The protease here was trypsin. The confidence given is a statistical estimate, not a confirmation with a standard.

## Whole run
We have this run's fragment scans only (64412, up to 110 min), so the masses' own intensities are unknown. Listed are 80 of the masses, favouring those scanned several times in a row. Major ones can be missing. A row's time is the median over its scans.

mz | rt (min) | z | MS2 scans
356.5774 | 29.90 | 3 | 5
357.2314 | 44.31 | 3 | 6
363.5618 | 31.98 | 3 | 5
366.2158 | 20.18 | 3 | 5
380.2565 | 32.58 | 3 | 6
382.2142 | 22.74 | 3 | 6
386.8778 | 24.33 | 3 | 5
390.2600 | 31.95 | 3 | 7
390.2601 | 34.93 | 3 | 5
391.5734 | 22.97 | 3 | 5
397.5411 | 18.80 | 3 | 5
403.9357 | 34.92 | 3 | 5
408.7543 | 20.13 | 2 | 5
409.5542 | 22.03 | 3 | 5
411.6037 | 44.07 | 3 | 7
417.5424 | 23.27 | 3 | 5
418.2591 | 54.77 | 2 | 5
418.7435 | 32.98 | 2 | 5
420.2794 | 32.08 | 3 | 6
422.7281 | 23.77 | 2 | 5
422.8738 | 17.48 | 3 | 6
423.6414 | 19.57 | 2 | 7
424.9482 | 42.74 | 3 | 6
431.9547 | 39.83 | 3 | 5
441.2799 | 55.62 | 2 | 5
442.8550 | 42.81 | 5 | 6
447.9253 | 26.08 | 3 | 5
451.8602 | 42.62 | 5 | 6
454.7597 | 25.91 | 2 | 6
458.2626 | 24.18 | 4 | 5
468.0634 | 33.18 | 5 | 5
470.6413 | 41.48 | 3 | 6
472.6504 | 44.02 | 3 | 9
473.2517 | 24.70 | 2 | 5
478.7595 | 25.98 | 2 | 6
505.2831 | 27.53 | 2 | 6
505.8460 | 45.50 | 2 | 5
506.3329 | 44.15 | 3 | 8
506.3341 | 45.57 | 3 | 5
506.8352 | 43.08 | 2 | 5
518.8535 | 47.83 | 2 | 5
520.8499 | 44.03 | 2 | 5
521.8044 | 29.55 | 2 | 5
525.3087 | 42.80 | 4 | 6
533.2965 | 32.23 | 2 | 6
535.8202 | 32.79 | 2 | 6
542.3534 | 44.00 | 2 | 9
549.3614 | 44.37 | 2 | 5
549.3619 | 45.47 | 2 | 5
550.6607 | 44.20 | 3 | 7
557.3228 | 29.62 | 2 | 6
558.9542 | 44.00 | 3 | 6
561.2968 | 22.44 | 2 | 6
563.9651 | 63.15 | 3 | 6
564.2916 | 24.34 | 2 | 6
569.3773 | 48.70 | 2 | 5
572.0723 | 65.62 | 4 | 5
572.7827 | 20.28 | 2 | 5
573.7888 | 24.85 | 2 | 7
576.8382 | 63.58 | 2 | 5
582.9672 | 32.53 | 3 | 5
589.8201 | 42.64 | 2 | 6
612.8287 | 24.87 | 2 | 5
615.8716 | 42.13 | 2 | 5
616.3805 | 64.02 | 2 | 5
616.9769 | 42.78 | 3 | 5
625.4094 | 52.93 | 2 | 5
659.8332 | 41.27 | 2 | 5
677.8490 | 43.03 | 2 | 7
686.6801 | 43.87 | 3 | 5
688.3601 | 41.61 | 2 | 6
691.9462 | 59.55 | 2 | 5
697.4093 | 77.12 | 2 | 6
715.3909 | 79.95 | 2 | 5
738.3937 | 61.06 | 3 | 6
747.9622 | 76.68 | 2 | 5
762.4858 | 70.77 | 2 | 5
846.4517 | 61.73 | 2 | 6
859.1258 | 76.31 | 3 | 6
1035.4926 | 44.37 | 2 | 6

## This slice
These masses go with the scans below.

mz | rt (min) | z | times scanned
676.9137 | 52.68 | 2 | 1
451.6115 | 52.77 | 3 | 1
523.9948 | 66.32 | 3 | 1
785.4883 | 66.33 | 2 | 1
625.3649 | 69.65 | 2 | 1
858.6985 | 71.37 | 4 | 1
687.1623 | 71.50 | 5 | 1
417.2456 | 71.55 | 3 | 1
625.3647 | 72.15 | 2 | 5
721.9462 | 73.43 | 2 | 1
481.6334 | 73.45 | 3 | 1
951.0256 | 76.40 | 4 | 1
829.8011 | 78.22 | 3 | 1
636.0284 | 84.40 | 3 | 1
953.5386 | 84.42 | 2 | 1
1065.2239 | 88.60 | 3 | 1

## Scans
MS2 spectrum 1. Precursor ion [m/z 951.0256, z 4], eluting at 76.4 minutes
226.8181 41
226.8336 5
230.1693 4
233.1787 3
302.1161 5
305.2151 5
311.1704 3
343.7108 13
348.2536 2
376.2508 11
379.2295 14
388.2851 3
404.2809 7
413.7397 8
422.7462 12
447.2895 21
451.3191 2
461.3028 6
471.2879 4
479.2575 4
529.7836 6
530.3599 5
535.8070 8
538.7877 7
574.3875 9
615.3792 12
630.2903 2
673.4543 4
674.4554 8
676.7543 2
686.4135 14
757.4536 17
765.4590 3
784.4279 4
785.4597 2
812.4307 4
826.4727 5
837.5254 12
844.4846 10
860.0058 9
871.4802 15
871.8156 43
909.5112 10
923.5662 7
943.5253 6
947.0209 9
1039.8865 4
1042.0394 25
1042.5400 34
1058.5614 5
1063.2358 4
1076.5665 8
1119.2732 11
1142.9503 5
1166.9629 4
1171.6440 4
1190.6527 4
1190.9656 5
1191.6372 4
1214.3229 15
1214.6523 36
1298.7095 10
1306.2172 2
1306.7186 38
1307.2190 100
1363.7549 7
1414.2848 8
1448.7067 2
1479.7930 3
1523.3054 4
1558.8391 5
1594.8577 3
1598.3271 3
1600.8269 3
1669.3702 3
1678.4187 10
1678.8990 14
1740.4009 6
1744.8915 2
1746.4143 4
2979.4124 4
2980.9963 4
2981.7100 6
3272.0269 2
Proposed sequence: [TMTpro]-AAPAAASMTIPK[TMTpro]PAYQGPAGAAEERVPMIGIR
Confidence: 0.90
Assignments: y6^2+ (343.71); y7 (785.46); y8^2+ (471.29); y9^2+ (535.81); y16^2+ (812.43); y20^2+ (1042.04); y22^2+ (1306.72); y22^3+ (871.48); b1 (376.25); b2 (447.29); b4 (615.38); b5 (686.41); b6 (757.45); b7 (844.48); b9 (1076.57); b12^2+ (860.01); y30-NH3^2+ (1669.37); b7-H2O (826.47); b9-H2O (1058.56); b10-H2O (1171.64); a1 (348.25); int. APAA (311.17); tag ion (305.22); y22^3+ 13C (871.82); y20^2+ 13C (1042.54); y22^2+ 13C (1307.22)

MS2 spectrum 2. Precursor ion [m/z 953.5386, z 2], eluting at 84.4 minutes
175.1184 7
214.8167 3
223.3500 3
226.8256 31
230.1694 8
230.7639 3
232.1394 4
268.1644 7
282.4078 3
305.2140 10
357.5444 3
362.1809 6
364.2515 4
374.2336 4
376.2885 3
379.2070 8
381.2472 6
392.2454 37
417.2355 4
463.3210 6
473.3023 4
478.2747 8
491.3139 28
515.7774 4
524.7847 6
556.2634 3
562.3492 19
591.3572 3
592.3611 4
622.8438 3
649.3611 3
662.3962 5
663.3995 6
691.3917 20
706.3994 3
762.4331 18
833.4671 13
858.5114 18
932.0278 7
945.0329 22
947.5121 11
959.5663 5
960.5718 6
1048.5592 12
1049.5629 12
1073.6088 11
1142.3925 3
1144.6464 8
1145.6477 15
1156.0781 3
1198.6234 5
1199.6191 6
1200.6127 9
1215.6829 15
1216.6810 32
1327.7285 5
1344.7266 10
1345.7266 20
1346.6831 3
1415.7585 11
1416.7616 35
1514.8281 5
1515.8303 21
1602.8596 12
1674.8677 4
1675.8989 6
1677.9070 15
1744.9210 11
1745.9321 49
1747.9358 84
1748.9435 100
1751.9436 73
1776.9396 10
Proposed sequence: [TMTpro]-SVAEAANTPVALVFGR
Confidence: 0.99
Assignments: y1 (175.12); y2 (232.14); y3 (379.21); y4 (478.27); y5 (591.36); y6 (662.40); y8 (858.51); y9 (959.57); y10 (1073.61); y11 (1144.65); y12 (1215.68); y13 (1344.73); y14 (1415.76); y15 (1514.83); b1 (392.25); b2 (491.31); b3 (562.35); b4 (691.39); b5 (762.43); b6 (833.47); b7 (947.51); b8 (1048.56); y3-NH3 (362.18); b2-H2O (473.30); a1 (364.25); a2 (463.32); a4 (663.40); p-NH3^2+ (945.03); int. PVA (268.16); int. PVAL (381.25); tag ion (305.21); b8 13C (1049.56)

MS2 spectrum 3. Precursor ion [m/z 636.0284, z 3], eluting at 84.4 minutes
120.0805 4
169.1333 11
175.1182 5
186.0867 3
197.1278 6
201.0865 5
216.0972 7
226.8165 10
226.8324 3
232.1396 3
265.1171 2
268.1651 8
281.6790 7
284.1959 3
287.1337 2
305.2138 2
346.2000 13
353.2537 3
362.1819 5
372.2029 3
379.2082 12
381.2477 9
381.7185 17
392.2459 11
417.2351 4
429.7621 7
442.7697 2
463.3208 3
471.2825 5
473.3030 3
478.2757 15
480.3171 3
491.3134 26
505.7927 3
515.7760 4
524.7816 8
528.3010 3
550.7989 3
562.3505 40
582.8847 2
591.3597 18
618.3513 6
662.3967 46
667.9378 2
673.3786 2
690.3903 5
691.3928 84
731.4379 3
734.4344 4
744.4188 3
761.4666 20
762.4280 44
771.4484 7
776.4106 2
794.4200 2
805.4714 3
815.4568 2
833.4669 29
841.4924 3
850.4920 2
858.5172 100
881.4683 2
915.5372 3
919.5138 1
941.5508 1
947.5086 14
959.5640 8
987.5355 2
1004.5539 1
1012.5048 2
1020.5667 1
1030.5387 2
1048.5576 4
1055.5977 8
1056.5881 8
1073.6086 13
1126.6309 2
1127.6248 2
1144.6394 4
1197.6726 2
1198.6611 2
Same neutral mass as scan 2, at another charge and at about the same time. The peaks in common include scan 2's y3, y4, y5, y6, y8, y9, y10 and y11.
Proposed sequence: [TMTpro]-SVAEAANTPVALVFGR
Confidence: 0.99
Assignments: y1 (175.12); y2 (232.14); y3 (379.21); y4 (478.28); y5 (591.36); y6 (662.40); y7 (761.47); y8 (858.52); y8^2+ (429.76); y9 (959.56); y10 (1073.61); y11 (1144.64); b1 (392.25); b2 (491.31); b3 (562.35); b4 (691.39); b5 (762.43); b6 (833.47); b7 (947.51); b8 (1048.56); y3-NH3 (362.18); y8-NH3 (841.49); y9-H2O (941.55); y9-H2O^2+ (471.28); y10-H2O (1055.60); y10-NH3 (1056.59); y10-H2O^2+ (528.30); y11-H2O (1126.63); y11-NH3 (1127.62); y12-H2O (1197.67); y12-NH3 (1198.66); b2-H2O (473.30); b4-H2O (673.38); b5-H2O (744.42); b6-H2O (815.46); b8-H2O (1030.54); a2 (463.32); a5 (734.43); a6 (805.47); a7 (919.51); a8 (1020.57); int. PV-CO (169.13); int. AN (186.09); int. PV (197.13); int. AE (201.09); int. NT (216.10); int. PVA (268.17); int. VAL (284.20); int. ANT (287.13); int. PVAL (381.25); int. PVALV (480.32); imm(F) (120.08); tag ion (305.21)

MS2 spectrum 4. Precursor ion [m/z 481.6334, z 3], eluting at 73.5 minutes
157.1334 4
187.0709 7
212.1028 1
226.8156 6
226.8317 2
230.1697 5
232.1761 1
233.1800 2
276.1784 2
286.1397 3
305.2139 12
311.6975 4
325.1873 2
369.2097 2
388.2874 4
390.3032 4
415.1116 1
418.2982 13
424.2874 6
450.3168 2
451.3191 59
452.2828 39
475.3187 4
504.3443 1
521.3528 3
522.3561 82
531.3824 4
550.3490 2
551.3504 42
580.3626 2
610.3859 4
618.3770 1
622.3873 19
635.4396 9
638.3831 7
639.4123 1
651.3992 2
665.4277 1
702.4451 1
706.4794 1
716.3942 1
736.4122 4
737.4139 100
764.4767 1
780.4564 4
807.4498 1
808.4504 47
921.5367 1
Proposed sequence: [TMTpro]-FVADALAK[TMTpro]
Confidence: 0.99
Assignments: y1 (451.32); y2 (522.36); y3 (635.44); y4 (706.48); b1 (452.28); b2 (551.35); b3 (622.39); b4 (737.41); b5 (808.45); b6 (921.54); y2-H2O (504.34); a1 (424.29); a5 (780.46); int. AD (187.07); int. VAD (286.14); tag ion (305.21)

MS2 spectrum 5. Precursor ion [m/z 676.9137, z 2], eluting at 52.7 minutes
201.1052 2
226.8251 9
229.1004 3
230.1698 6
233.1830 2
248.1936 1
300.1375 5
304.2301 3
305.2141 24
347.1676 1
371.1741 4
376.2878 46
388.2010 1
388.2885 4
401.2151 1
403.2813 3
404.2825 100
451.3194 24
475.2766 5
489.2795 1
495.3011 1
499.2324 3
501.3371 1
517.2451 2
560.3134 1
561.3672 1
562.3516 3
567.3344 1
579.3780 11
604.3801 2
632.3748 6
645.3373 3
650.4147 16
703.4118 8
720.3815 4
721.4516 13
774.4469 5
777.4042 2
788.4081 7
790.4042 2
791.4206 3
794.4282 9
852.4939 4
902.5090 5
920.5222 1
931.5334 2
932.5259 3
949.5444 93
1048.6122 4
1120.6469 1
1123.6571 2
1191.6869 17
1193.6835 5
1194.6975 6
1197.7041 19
Proposed sequence: [TMTpro]-VPMAAQK[TMTpro]
Confidence: 0.99
Assignments: y1 (451.32); y2 (579.38); y3 (650.41); y4 (721.45); y5 (852.49); y6 (949.54); y6^2+ (475.28); b1 (404.28); b2 (501.34); b3 (632.37); b4 (703.41); b5 (774.45); b6 (902.51); y2-H2O (561.37); y2-NH3 (562.35); y6-NH3 (932.53); a1 (376.29); a3 (604.38); int. PM-CO (201.11); int. PM (229.10); int. PMA (300.14); int. PMAA (371.17); int. PMAAQ (499.23); tag ion (305.21)

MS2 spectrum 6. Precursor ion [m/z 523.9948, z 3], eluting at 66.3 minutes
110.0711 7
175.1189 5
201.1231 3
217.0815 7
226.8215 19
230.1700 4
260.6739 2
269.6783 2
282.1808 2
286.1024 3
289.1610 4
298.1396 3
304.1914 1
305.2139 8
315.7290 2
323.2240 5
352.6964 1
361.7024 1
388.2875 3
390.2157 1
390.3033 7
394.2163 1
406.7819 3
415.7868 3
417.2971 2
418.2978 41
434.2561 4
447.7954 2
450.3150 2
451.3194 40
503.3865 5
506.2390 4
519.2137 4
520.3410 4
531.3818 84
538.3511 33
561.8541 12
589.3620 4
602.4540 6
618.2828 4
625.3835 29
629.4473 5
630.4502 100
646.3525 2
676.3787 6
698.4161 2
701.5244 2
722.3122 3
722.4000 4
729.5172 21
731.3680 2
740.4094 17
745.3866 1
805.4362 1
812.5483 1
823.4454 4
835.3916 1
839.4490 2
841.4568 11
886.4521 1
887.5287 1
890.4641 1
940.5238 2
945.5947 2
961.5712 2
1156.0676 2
Proposed sequence: [TMTpro]-IIVVTDSSK[TMTpro]
Confidence: 0.99
Assignments: y1 (451.32); y2 (538.35); y2^2+ (269.68); y3 (625.38); y4 (740.41); y5 (841.46); y6 (940.52); b1 (418.30); b2 (531.38); b3 (630.45); b4 (729.52); b6 (945.59); y2-H2O (520.34); y2-H2O^2+ (260.67); y3-H2O^2+ (304.19); y4-H2O (722.40); y4-H2O^2+ (361.70); y5-H2O (823.45); b5-H2O (812.55); a1 (390.30); a2 (503.39); a3 (602.45); a4 (701.52); int. VT (201.12); int. TD (217.08); tag ion (305.21)

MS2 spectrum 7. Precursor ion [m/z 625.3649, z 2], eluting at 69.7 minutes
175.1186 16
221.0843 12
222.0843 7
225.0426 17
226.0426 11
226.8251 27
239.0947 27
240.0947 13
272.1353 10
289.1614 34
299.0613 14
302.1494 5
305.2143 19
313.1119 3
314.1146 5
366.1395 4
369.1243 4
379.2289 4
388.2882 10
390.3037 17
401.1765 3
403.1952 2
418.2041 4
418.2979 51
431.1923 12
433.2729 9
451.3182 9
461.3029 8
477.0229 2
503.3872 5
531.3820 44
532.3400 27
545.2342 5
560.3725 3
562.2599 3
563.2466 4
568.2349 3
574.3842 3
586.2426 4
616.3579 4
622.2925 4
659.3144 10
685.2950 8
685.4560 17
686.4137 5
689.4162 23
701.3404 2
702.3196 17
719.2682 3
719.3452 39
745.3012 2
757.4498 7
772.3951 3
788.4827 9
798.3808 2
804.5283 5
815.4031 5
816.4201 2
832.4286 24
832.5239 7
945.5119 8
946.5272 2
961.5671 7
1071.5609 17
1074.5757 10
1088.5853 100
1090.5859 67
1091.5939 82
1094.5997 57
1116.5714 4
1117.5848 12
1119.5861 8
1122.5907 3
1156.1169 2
Proposed sequence: [TMTpro]-ILPGFENR
Confidence: 0.99
Assignments: y1 (175.12); y2 (289.16); y3 (418.20); y5 (622.29); y6 (719.35); y7 (832.43); b1 (418.30); b2 (531.38); b4 (685.46); b5 (832.52); b6 (961.57); y2-NH3 (272.14); y3-NH3 (401.18); y6-H2O (701.34); y6-NH3 (702.32); y7-NH3 (815.40); a1 (390.30); a2 (503.39); a5 (804.53); p-H2O^2+ (616.36); int. PGF (302.15); int. PGFE (431.19); int. PGFEN (545.23); tag ion (305.21)

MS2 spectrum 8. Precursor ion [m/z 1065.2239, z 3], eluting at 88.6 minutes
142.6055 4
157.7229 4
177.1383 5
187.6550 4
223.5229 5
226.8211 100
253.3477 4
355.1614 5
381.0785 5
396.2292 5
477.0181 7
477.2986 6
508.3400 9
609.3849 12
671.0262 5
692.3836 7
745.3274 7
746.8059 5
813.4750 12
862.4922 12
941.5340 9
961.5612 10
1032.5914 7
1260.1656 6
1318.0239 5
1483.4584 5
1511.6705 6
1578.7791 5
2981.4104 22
Proposed sequence: [TMTpro]-ATSAGVAVAASN[Deamidated]GTWDFELVQGFTGK[TMTpro]
Confidence: 0.90
Assignments: y2 (508.34); y3 (609.38); y5 (813.48); y6 (941.53); b2 (477.30); b5 (692.38); b7 (862.49); b8 (961.56); b9 (1032.59)

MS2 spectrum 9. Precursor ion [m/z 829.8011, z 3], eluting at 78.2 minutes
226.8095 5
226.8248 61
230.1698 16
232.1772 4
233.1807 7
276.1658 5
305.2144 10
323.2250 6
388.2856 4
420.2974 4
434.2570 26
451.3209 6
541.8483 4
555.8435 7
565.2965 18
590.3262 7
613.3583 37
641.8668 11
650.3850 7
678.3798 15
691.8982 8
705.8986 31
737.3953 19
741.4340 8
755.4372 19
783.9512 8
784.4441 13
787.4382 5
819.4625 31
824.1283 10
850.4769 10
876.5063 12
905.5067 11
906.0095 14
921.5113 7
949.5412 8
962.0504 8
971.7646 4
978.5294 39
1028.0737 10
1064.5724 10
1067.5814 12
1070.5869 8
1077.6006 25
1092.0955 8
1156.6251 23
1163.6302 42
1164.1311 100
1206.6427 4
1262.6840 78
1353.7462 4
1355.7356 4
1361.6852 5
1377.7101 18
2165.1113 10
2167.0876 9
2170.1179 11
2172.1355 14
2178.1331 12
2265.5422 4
Proposed sequence: [TMTpro]-EMIK[TMTpro]DGQVGAIFNTVTR
Confidence: 0.99
Assignments: y2 (276.17); y5 (590.33); y6 (737.40); y7 (850.48); y8 (921.51); y9 (978.53); y10 (1077.60); y12 (1262.68); y13 (1377.71); y14^2+ (905.51); y15^2+ (962.05); b1 (434.26); b2 (565.30); b3 (678.38); b4^2+ (555.84); b5^2+ (613.36); b6^2+ (641.87); b7^2+ (705.90); b8^2+ (755.44); b9^2+ (783.95); b10^2+ (819.46); b12^2+ (949.54); a3 (650.39); p-NH3^3+ (824.13); tag ion (305.21); y14^2+ 13C (906.01)

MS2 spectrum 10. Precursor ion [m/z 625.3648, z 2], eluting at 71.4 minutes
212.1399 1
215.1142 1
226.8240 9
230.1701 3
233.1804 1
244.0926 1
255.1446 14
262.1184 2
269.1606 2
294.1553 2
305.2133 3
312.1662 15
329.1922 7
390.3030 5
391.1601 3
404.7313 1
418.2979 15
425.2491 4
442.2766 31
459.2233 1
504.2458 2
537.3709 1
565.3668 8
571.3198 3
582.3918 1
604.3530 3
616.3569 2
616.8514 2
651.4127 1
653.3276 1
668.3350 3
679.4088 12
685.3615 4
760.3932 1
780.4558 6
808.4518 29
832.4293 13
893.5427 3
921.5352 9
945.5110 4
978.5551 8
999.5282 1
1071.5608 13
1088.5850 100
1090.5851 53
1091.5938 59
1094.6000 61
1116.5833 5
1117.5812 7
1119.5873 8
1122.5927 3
Proposed sequence: [TMTpro]-LFNELGPR
Confidence: 0.99
Assignments: y3 (329.19); y4 (442.28); y5 (571.32); y6 (685.36); y7 (832.43); b1 (418.30); b2 (565.37); b3 (679.41); b4 (808.45); b5 (921.54); b6 (978.56); y2-NH3 (255.14); y3-NH3 (312.17); y4-NH3 (425.25); y6-NH3 (668.34); a1 (390.30); a2 (537.37); a3 (651.41); a4 (780.46); a5 (893.54); p-H2O^2+ (616.36); p-NH3^2+ (616.85); int. FNE (391.16); int. FNEL (504.25); tag ion (305.21)

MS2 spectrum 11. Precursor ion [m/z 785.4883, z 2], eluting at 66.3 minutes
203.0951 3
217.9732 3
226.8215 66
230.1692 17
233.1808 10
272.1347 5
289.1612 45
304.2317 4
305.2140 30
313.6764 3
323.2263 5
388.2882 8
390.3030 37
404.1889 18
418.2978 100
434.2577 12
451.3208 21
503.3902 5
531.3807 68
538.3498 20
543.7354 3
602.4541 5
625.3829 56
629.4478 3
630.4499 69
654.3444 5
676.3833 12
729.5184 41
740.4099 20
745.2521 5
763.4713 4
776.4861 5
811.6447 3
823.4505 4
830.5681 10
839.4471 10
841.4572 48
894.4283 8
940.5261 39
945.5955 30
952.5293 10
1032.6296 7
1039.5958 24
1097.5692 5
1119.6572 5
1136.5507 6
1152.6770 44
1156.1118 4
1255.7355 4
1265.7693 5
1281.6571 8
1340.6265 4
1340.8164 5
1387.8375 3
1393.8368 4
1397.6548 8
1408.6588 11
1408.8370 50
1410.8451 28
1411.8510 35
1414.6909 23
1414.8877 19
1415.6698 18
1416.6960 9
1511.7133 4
The same neutral mass as scan 6, at another charge and at about the same time. The peaks in common include that scan's b4, b6, y1, y2, y3, y4, y5 and y6.
Proposed sequence: [TMTpro]-IIVVTDSSK[TMTpro]
Confidence: 0.99
Assignments: y1 (451.32); y2 (538.35); y3 (625.38); y4 (740.41); y5 (841.46); y6 (940.53); y7 (1039.60); y8 (1152.68); b1 (418.30); b2 (531.38); b3 (630.45); b4 (729.52); b5 (830.57); b6 (945.60); b7 (1032.63); b8 (1119.66); y5-H2O (823.45); a1 (390.30); a2 (503.39); a3 (602.45); p-H2O^2+ (776.49); tag ion (305.21)
Likely co-fragmented peptide: [TMTpro]-EIEYLVDDNR, charge 2, m/z 785.41; its peaks: y2 (289.16); y3 (404.19); b3 (676.38); b4 (839.45); y7 (894.43); b5 (952.53); y9 (1136.55); b8 (1281.66)

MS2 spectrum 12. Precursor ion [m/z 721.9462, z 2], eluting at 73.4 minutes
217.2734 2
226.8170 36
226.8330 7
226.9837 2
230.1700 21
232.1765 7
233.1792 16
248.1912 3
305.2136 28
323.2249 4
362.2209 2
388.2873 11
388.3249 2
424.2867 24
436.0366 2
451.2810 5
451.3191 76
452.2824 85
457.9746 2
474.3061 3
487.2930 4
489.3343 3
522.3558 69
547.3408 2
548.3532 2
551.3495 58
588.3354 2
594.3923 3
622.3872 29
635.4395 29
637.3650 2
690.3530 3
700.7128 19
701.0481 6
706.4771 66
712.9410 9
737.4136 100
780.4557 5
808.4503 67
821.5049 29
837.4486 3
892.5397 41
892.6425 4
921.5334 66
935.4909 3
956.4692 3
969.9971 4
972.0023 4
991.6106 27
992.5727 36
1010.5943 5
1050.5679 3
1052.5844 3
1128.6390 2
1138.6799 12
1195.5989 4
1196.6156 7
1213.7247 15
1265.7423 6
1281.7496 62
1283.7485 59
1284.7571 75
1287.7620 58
Same neutral mass as scan 4, at another charge and at about the same time. Recurring here: scan 4's b3, b4, b5, b6, y1, y2, y3 and y4.
Proposed sequence: [TMTpro]-FVADALAK[TMTpro]
Confidence: 0.99
Assignments: y1 (451.32); y2 (522.36); y3 (635.44); y4 (706.48); y5 (821.50); y6 (892.54); y7 (991.61); b1 (452.28); b2 (551.35); b3 (622.39); b4 (737.41); b5 (808.45); b6 (921.53); b7 (992.57); a1 (424.29); a3 (594.39); a5 (780.46); p-H2O^2+ (712.94); tag ion (305.21)

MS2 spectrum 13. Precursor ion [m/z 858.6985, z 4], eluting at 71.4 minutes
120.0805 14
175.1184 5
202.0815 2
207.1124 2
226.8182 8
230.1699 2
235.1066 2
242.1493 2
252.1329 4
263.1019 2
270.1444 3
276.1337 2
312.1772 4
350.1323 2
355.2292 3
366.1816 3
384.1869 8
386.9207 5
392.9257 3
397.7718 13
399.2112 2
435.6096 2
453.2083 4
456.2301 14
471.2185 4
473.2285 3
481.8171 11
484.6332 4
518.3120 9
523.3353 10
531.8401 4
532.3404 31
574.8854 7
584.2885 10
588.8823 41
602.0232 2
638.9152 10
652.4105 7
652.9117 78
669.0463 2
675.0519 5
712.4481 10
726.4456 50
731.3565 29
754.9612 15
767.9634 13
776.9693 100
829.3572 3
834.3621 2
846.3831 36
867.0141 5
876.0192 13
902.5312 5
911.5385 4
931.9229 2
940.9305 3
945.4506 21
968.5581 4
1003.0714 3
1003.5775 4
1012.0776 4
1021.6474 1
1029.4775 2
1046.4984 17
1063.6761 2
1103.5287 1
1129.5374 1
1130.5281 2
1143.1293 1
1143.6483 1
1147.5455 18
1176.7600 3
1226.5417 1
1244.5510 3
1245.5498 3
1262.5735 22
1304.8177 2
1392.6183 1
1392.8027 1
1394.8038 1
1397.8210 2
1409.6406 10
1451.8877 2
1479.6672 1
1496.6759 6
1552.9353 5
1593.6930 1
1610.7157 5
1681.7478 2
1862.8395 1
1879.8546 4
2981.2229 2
Proposed sequence: [TMTpro]-GK[TMTpro]PATLQFTPTANSFDTTVDFQGSHR
Confidence: 0.99
Assignments: y1 (175.12); y2 (312.18); y3 (399.21); y4 (456.23); y5 (584.29); y6 (731.36); y6^2+ (366.18); y7 (846.38); y8 (945.45); y8^2+ (473.23); y9 (1046.50); y10 (1147.55); y11 (1262.57); y12 (1409.64); y13 (1496.68); y14 (1610.72); y15 (1681.75); y17 (1879.85); b2^2+ (397.77); b4^2+ (481.82); b5 (1063.68); b5^2+ (532.34); b6 (1176.76); b6^2+ (588.88); b7 (1304.82); b7^2+ (652.91); b8 (1451.89); b8^2+ (726.45); b9 (1552.94); b9^2+ (776.97); b11^2+ (876.02); b12^2+ (911.54); b13^2+ (968.56); b14^2+ (1012.08); b16^2+ (1143.13); y7-NH3 (829.36); y9-NH3 (1029.48); y10-H2O (1129.54); y10-NH3 (1130.53); y11-NH3 (1245.55); y12-NH3 (1392.62); y14-NH3 (1593.69); y17-NH3 (1862.84); y17-NH3^2+ (931.92); b5-H2O^2+ (523.34); b9-H2O^2+ (767.96); b11-H2O^2+ (867.01); b12-H2O^2+ (902.53); b14-H2O^2+ (1003.07); int. NS (202.08); int. SF-CO (207.11); int. SF (235.11); int. LQ (242.15); int. PAT-H2O (252.13); int. FD (263.10); int. PAT (270.14); int. QF (276.13); int. SFD (350.13); int. PTAN (384.19); int. PTANS (471.22); imm(F) (120.08); b14-H2O^2+ 13C (1003.58)

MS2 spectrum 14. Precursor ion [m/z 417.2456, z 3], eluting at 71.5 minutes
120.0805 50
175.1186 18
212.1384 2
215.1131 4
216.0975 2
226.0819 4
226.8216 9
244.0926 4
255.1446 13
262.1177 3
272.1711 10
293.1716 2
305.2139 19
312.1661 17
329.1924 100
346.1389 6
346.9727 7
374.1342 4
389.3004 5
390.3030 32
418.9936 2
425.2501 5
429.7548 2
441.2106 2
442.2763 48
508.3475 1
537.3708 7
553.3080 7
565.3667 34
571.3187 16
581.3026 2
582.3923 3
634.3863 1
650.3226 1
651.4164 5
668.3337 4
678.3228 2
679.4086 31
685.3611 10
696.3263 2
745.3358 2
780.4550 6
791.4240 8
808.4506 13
Same neutral mass as scan 10, in a different charge state and at about the same time. Recurring here: that scan's b2, b3, b4, y3, y4, y5 and y6.
Proposed sequence: [TMTpro]-LFNELGPR
Confidence: 0.99
Assignments: y1 (175.12); y2 (272.17); y3 (329.19); y4 (442.28); y5 (571.32); y6 (685.36); b2 (565.37); b3 (679.41); b4 (808.45); y2-NH3 (255.14); y3-NH3 (312.17); y4-NH3 (425.25); y5-H2O (553.31); y6-NH3 (668.33); b4-NH3 (791.42); a1 (390.30); a2 (537.37); a3 (651.42); a4 (780.46); int. NE-CO (216.10); int. NE-H2O (226.08); int. NE (244.09); int. FN (262.12); imm(F) (120.08); tag ion (305.21)

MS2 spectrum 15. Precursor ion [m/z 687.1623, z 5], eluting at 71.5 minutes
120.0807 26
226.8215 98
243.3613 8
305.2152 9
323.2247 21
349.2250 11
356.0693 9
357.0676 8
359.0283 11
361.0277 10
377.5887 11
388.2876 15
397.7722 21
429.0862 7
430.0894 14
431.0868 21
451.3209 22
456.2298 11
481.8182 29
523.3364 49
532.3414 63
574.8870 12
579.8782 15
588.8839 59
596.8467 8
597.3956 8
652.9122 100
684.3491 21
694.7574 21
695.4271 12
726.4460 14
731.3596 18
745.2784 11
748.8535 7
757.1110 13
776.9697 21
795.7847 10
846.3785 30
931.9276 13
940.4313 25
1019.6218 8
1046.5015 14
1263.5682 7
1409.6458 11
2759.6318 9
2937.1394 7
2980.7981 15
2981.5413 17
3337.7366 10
The same neutral mass as scan 13, at another charge and at about the same time. The peaks in common include scan 13's b7^2+, b8^2+, b9^2+, y4, y6, y7, y9 and y12.
Proposed sequence: [TMTpro]-GK[TMTpro]PATLQFTPTANSFDTTVDFQGSHR
Confidence: 0.99
Assignments: y4 (456.23); y6 (731.36); y7 (846.38); y9 (1046.50); y12 (1409.65); y17^2+ (940.43); b2^2+ (397.77); b4^2+ (481.82); b5^2+ (532.34); b6^2+ (588.88); b7^2+ (652.91); b8^2+ (726.45); b9^2+ (776.97); b5-H2O^2+ (523.34); b6-H2O^2+ (579.88); imm(F) (120.08); tag ion (305.22)

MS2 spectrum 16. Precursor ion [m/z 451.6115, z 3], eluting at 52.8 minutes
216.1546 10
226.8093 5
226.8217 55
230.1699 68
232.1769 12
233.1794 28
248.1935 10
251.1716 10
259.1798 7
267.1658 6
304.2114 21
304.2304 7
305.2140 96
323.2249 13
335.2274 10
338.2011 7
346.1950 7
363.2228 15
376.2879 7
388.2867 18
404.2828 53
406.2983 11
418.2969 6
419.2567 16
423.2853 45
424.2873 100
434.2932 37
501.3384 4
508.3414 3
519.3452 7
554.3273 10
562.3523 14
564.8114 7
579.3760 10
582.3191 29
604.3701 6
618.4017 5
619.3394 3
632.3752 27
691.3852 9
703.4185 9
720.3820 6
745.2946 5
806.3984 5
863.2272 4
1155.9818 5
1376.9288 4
The same neutral mass as scan 5, in a different charge state and at about the same time. Recurring here: that scan's b1, b2, b3, b4 and y2.
Proposed sequence: [TMTpro]-VPMAAQK[TMTpro]
Confidence: 0.95
Assignments: y2 (579.38); b1 (404.28); b2 (501.34); b3 (632.38); b4 (703.42); y1-NH3 (434.29); y2-NH3 (562.35); a1 (376.29); a3 (604.37); tag ion (305.21)

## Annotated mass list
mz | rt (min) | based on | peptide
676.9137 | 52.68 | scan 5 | [TMTpro]-VPMAAQK[TMTpro]
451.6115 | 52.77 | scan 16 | [TMTpro]-VPMAAQK[TMTpro]
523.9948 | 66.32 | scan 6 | [TMTpro]-IIVVTDSSK[TMTpro]
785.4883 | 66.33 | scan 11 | [TMTpro]-IIVVTDSSK[TMTpro]
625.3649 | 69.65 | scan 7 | [TMTpro]-ILPGFENR
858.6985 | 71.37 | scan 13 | [TMTpro]-GK[TMTpro]PATLQFTPTANSFDTTVDFQGSHR
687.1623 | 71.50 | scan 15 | [TMTpro]-GK[TMTpro]PATLQFTPTANSFDTTVDFQGSHR
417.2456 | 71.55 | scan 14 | [TMTpro]-LFNELGPR
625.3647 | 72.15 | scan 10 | [TMTpro]-LFNELGPR
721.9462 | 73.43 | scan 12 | [TMTpro]-FVADALAK[TMTpro]
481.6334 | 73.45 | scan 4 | [TMTpro]-FVADALAK[TMTpro]
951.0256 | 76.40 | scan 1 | [TMTpro]-AAPAAASMTIPK[TMTpro]PAYQGPAGAAEERVPMIGIR
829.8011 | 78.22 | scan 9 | [TMTpro]-EMIK[TMTpro]DGQVGAIFNTVTR
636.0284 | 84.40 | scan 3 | [TMTpro]-SVAEAANTPVALVFGR
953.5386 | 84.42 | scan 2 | [TMTpro]-SVAEAANTPVALVFGR
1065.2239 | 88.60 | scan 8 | [TMTpro]-ATSAGVAVAASN[Deamidated]GTWDFELVQGFTGK[TMTpro]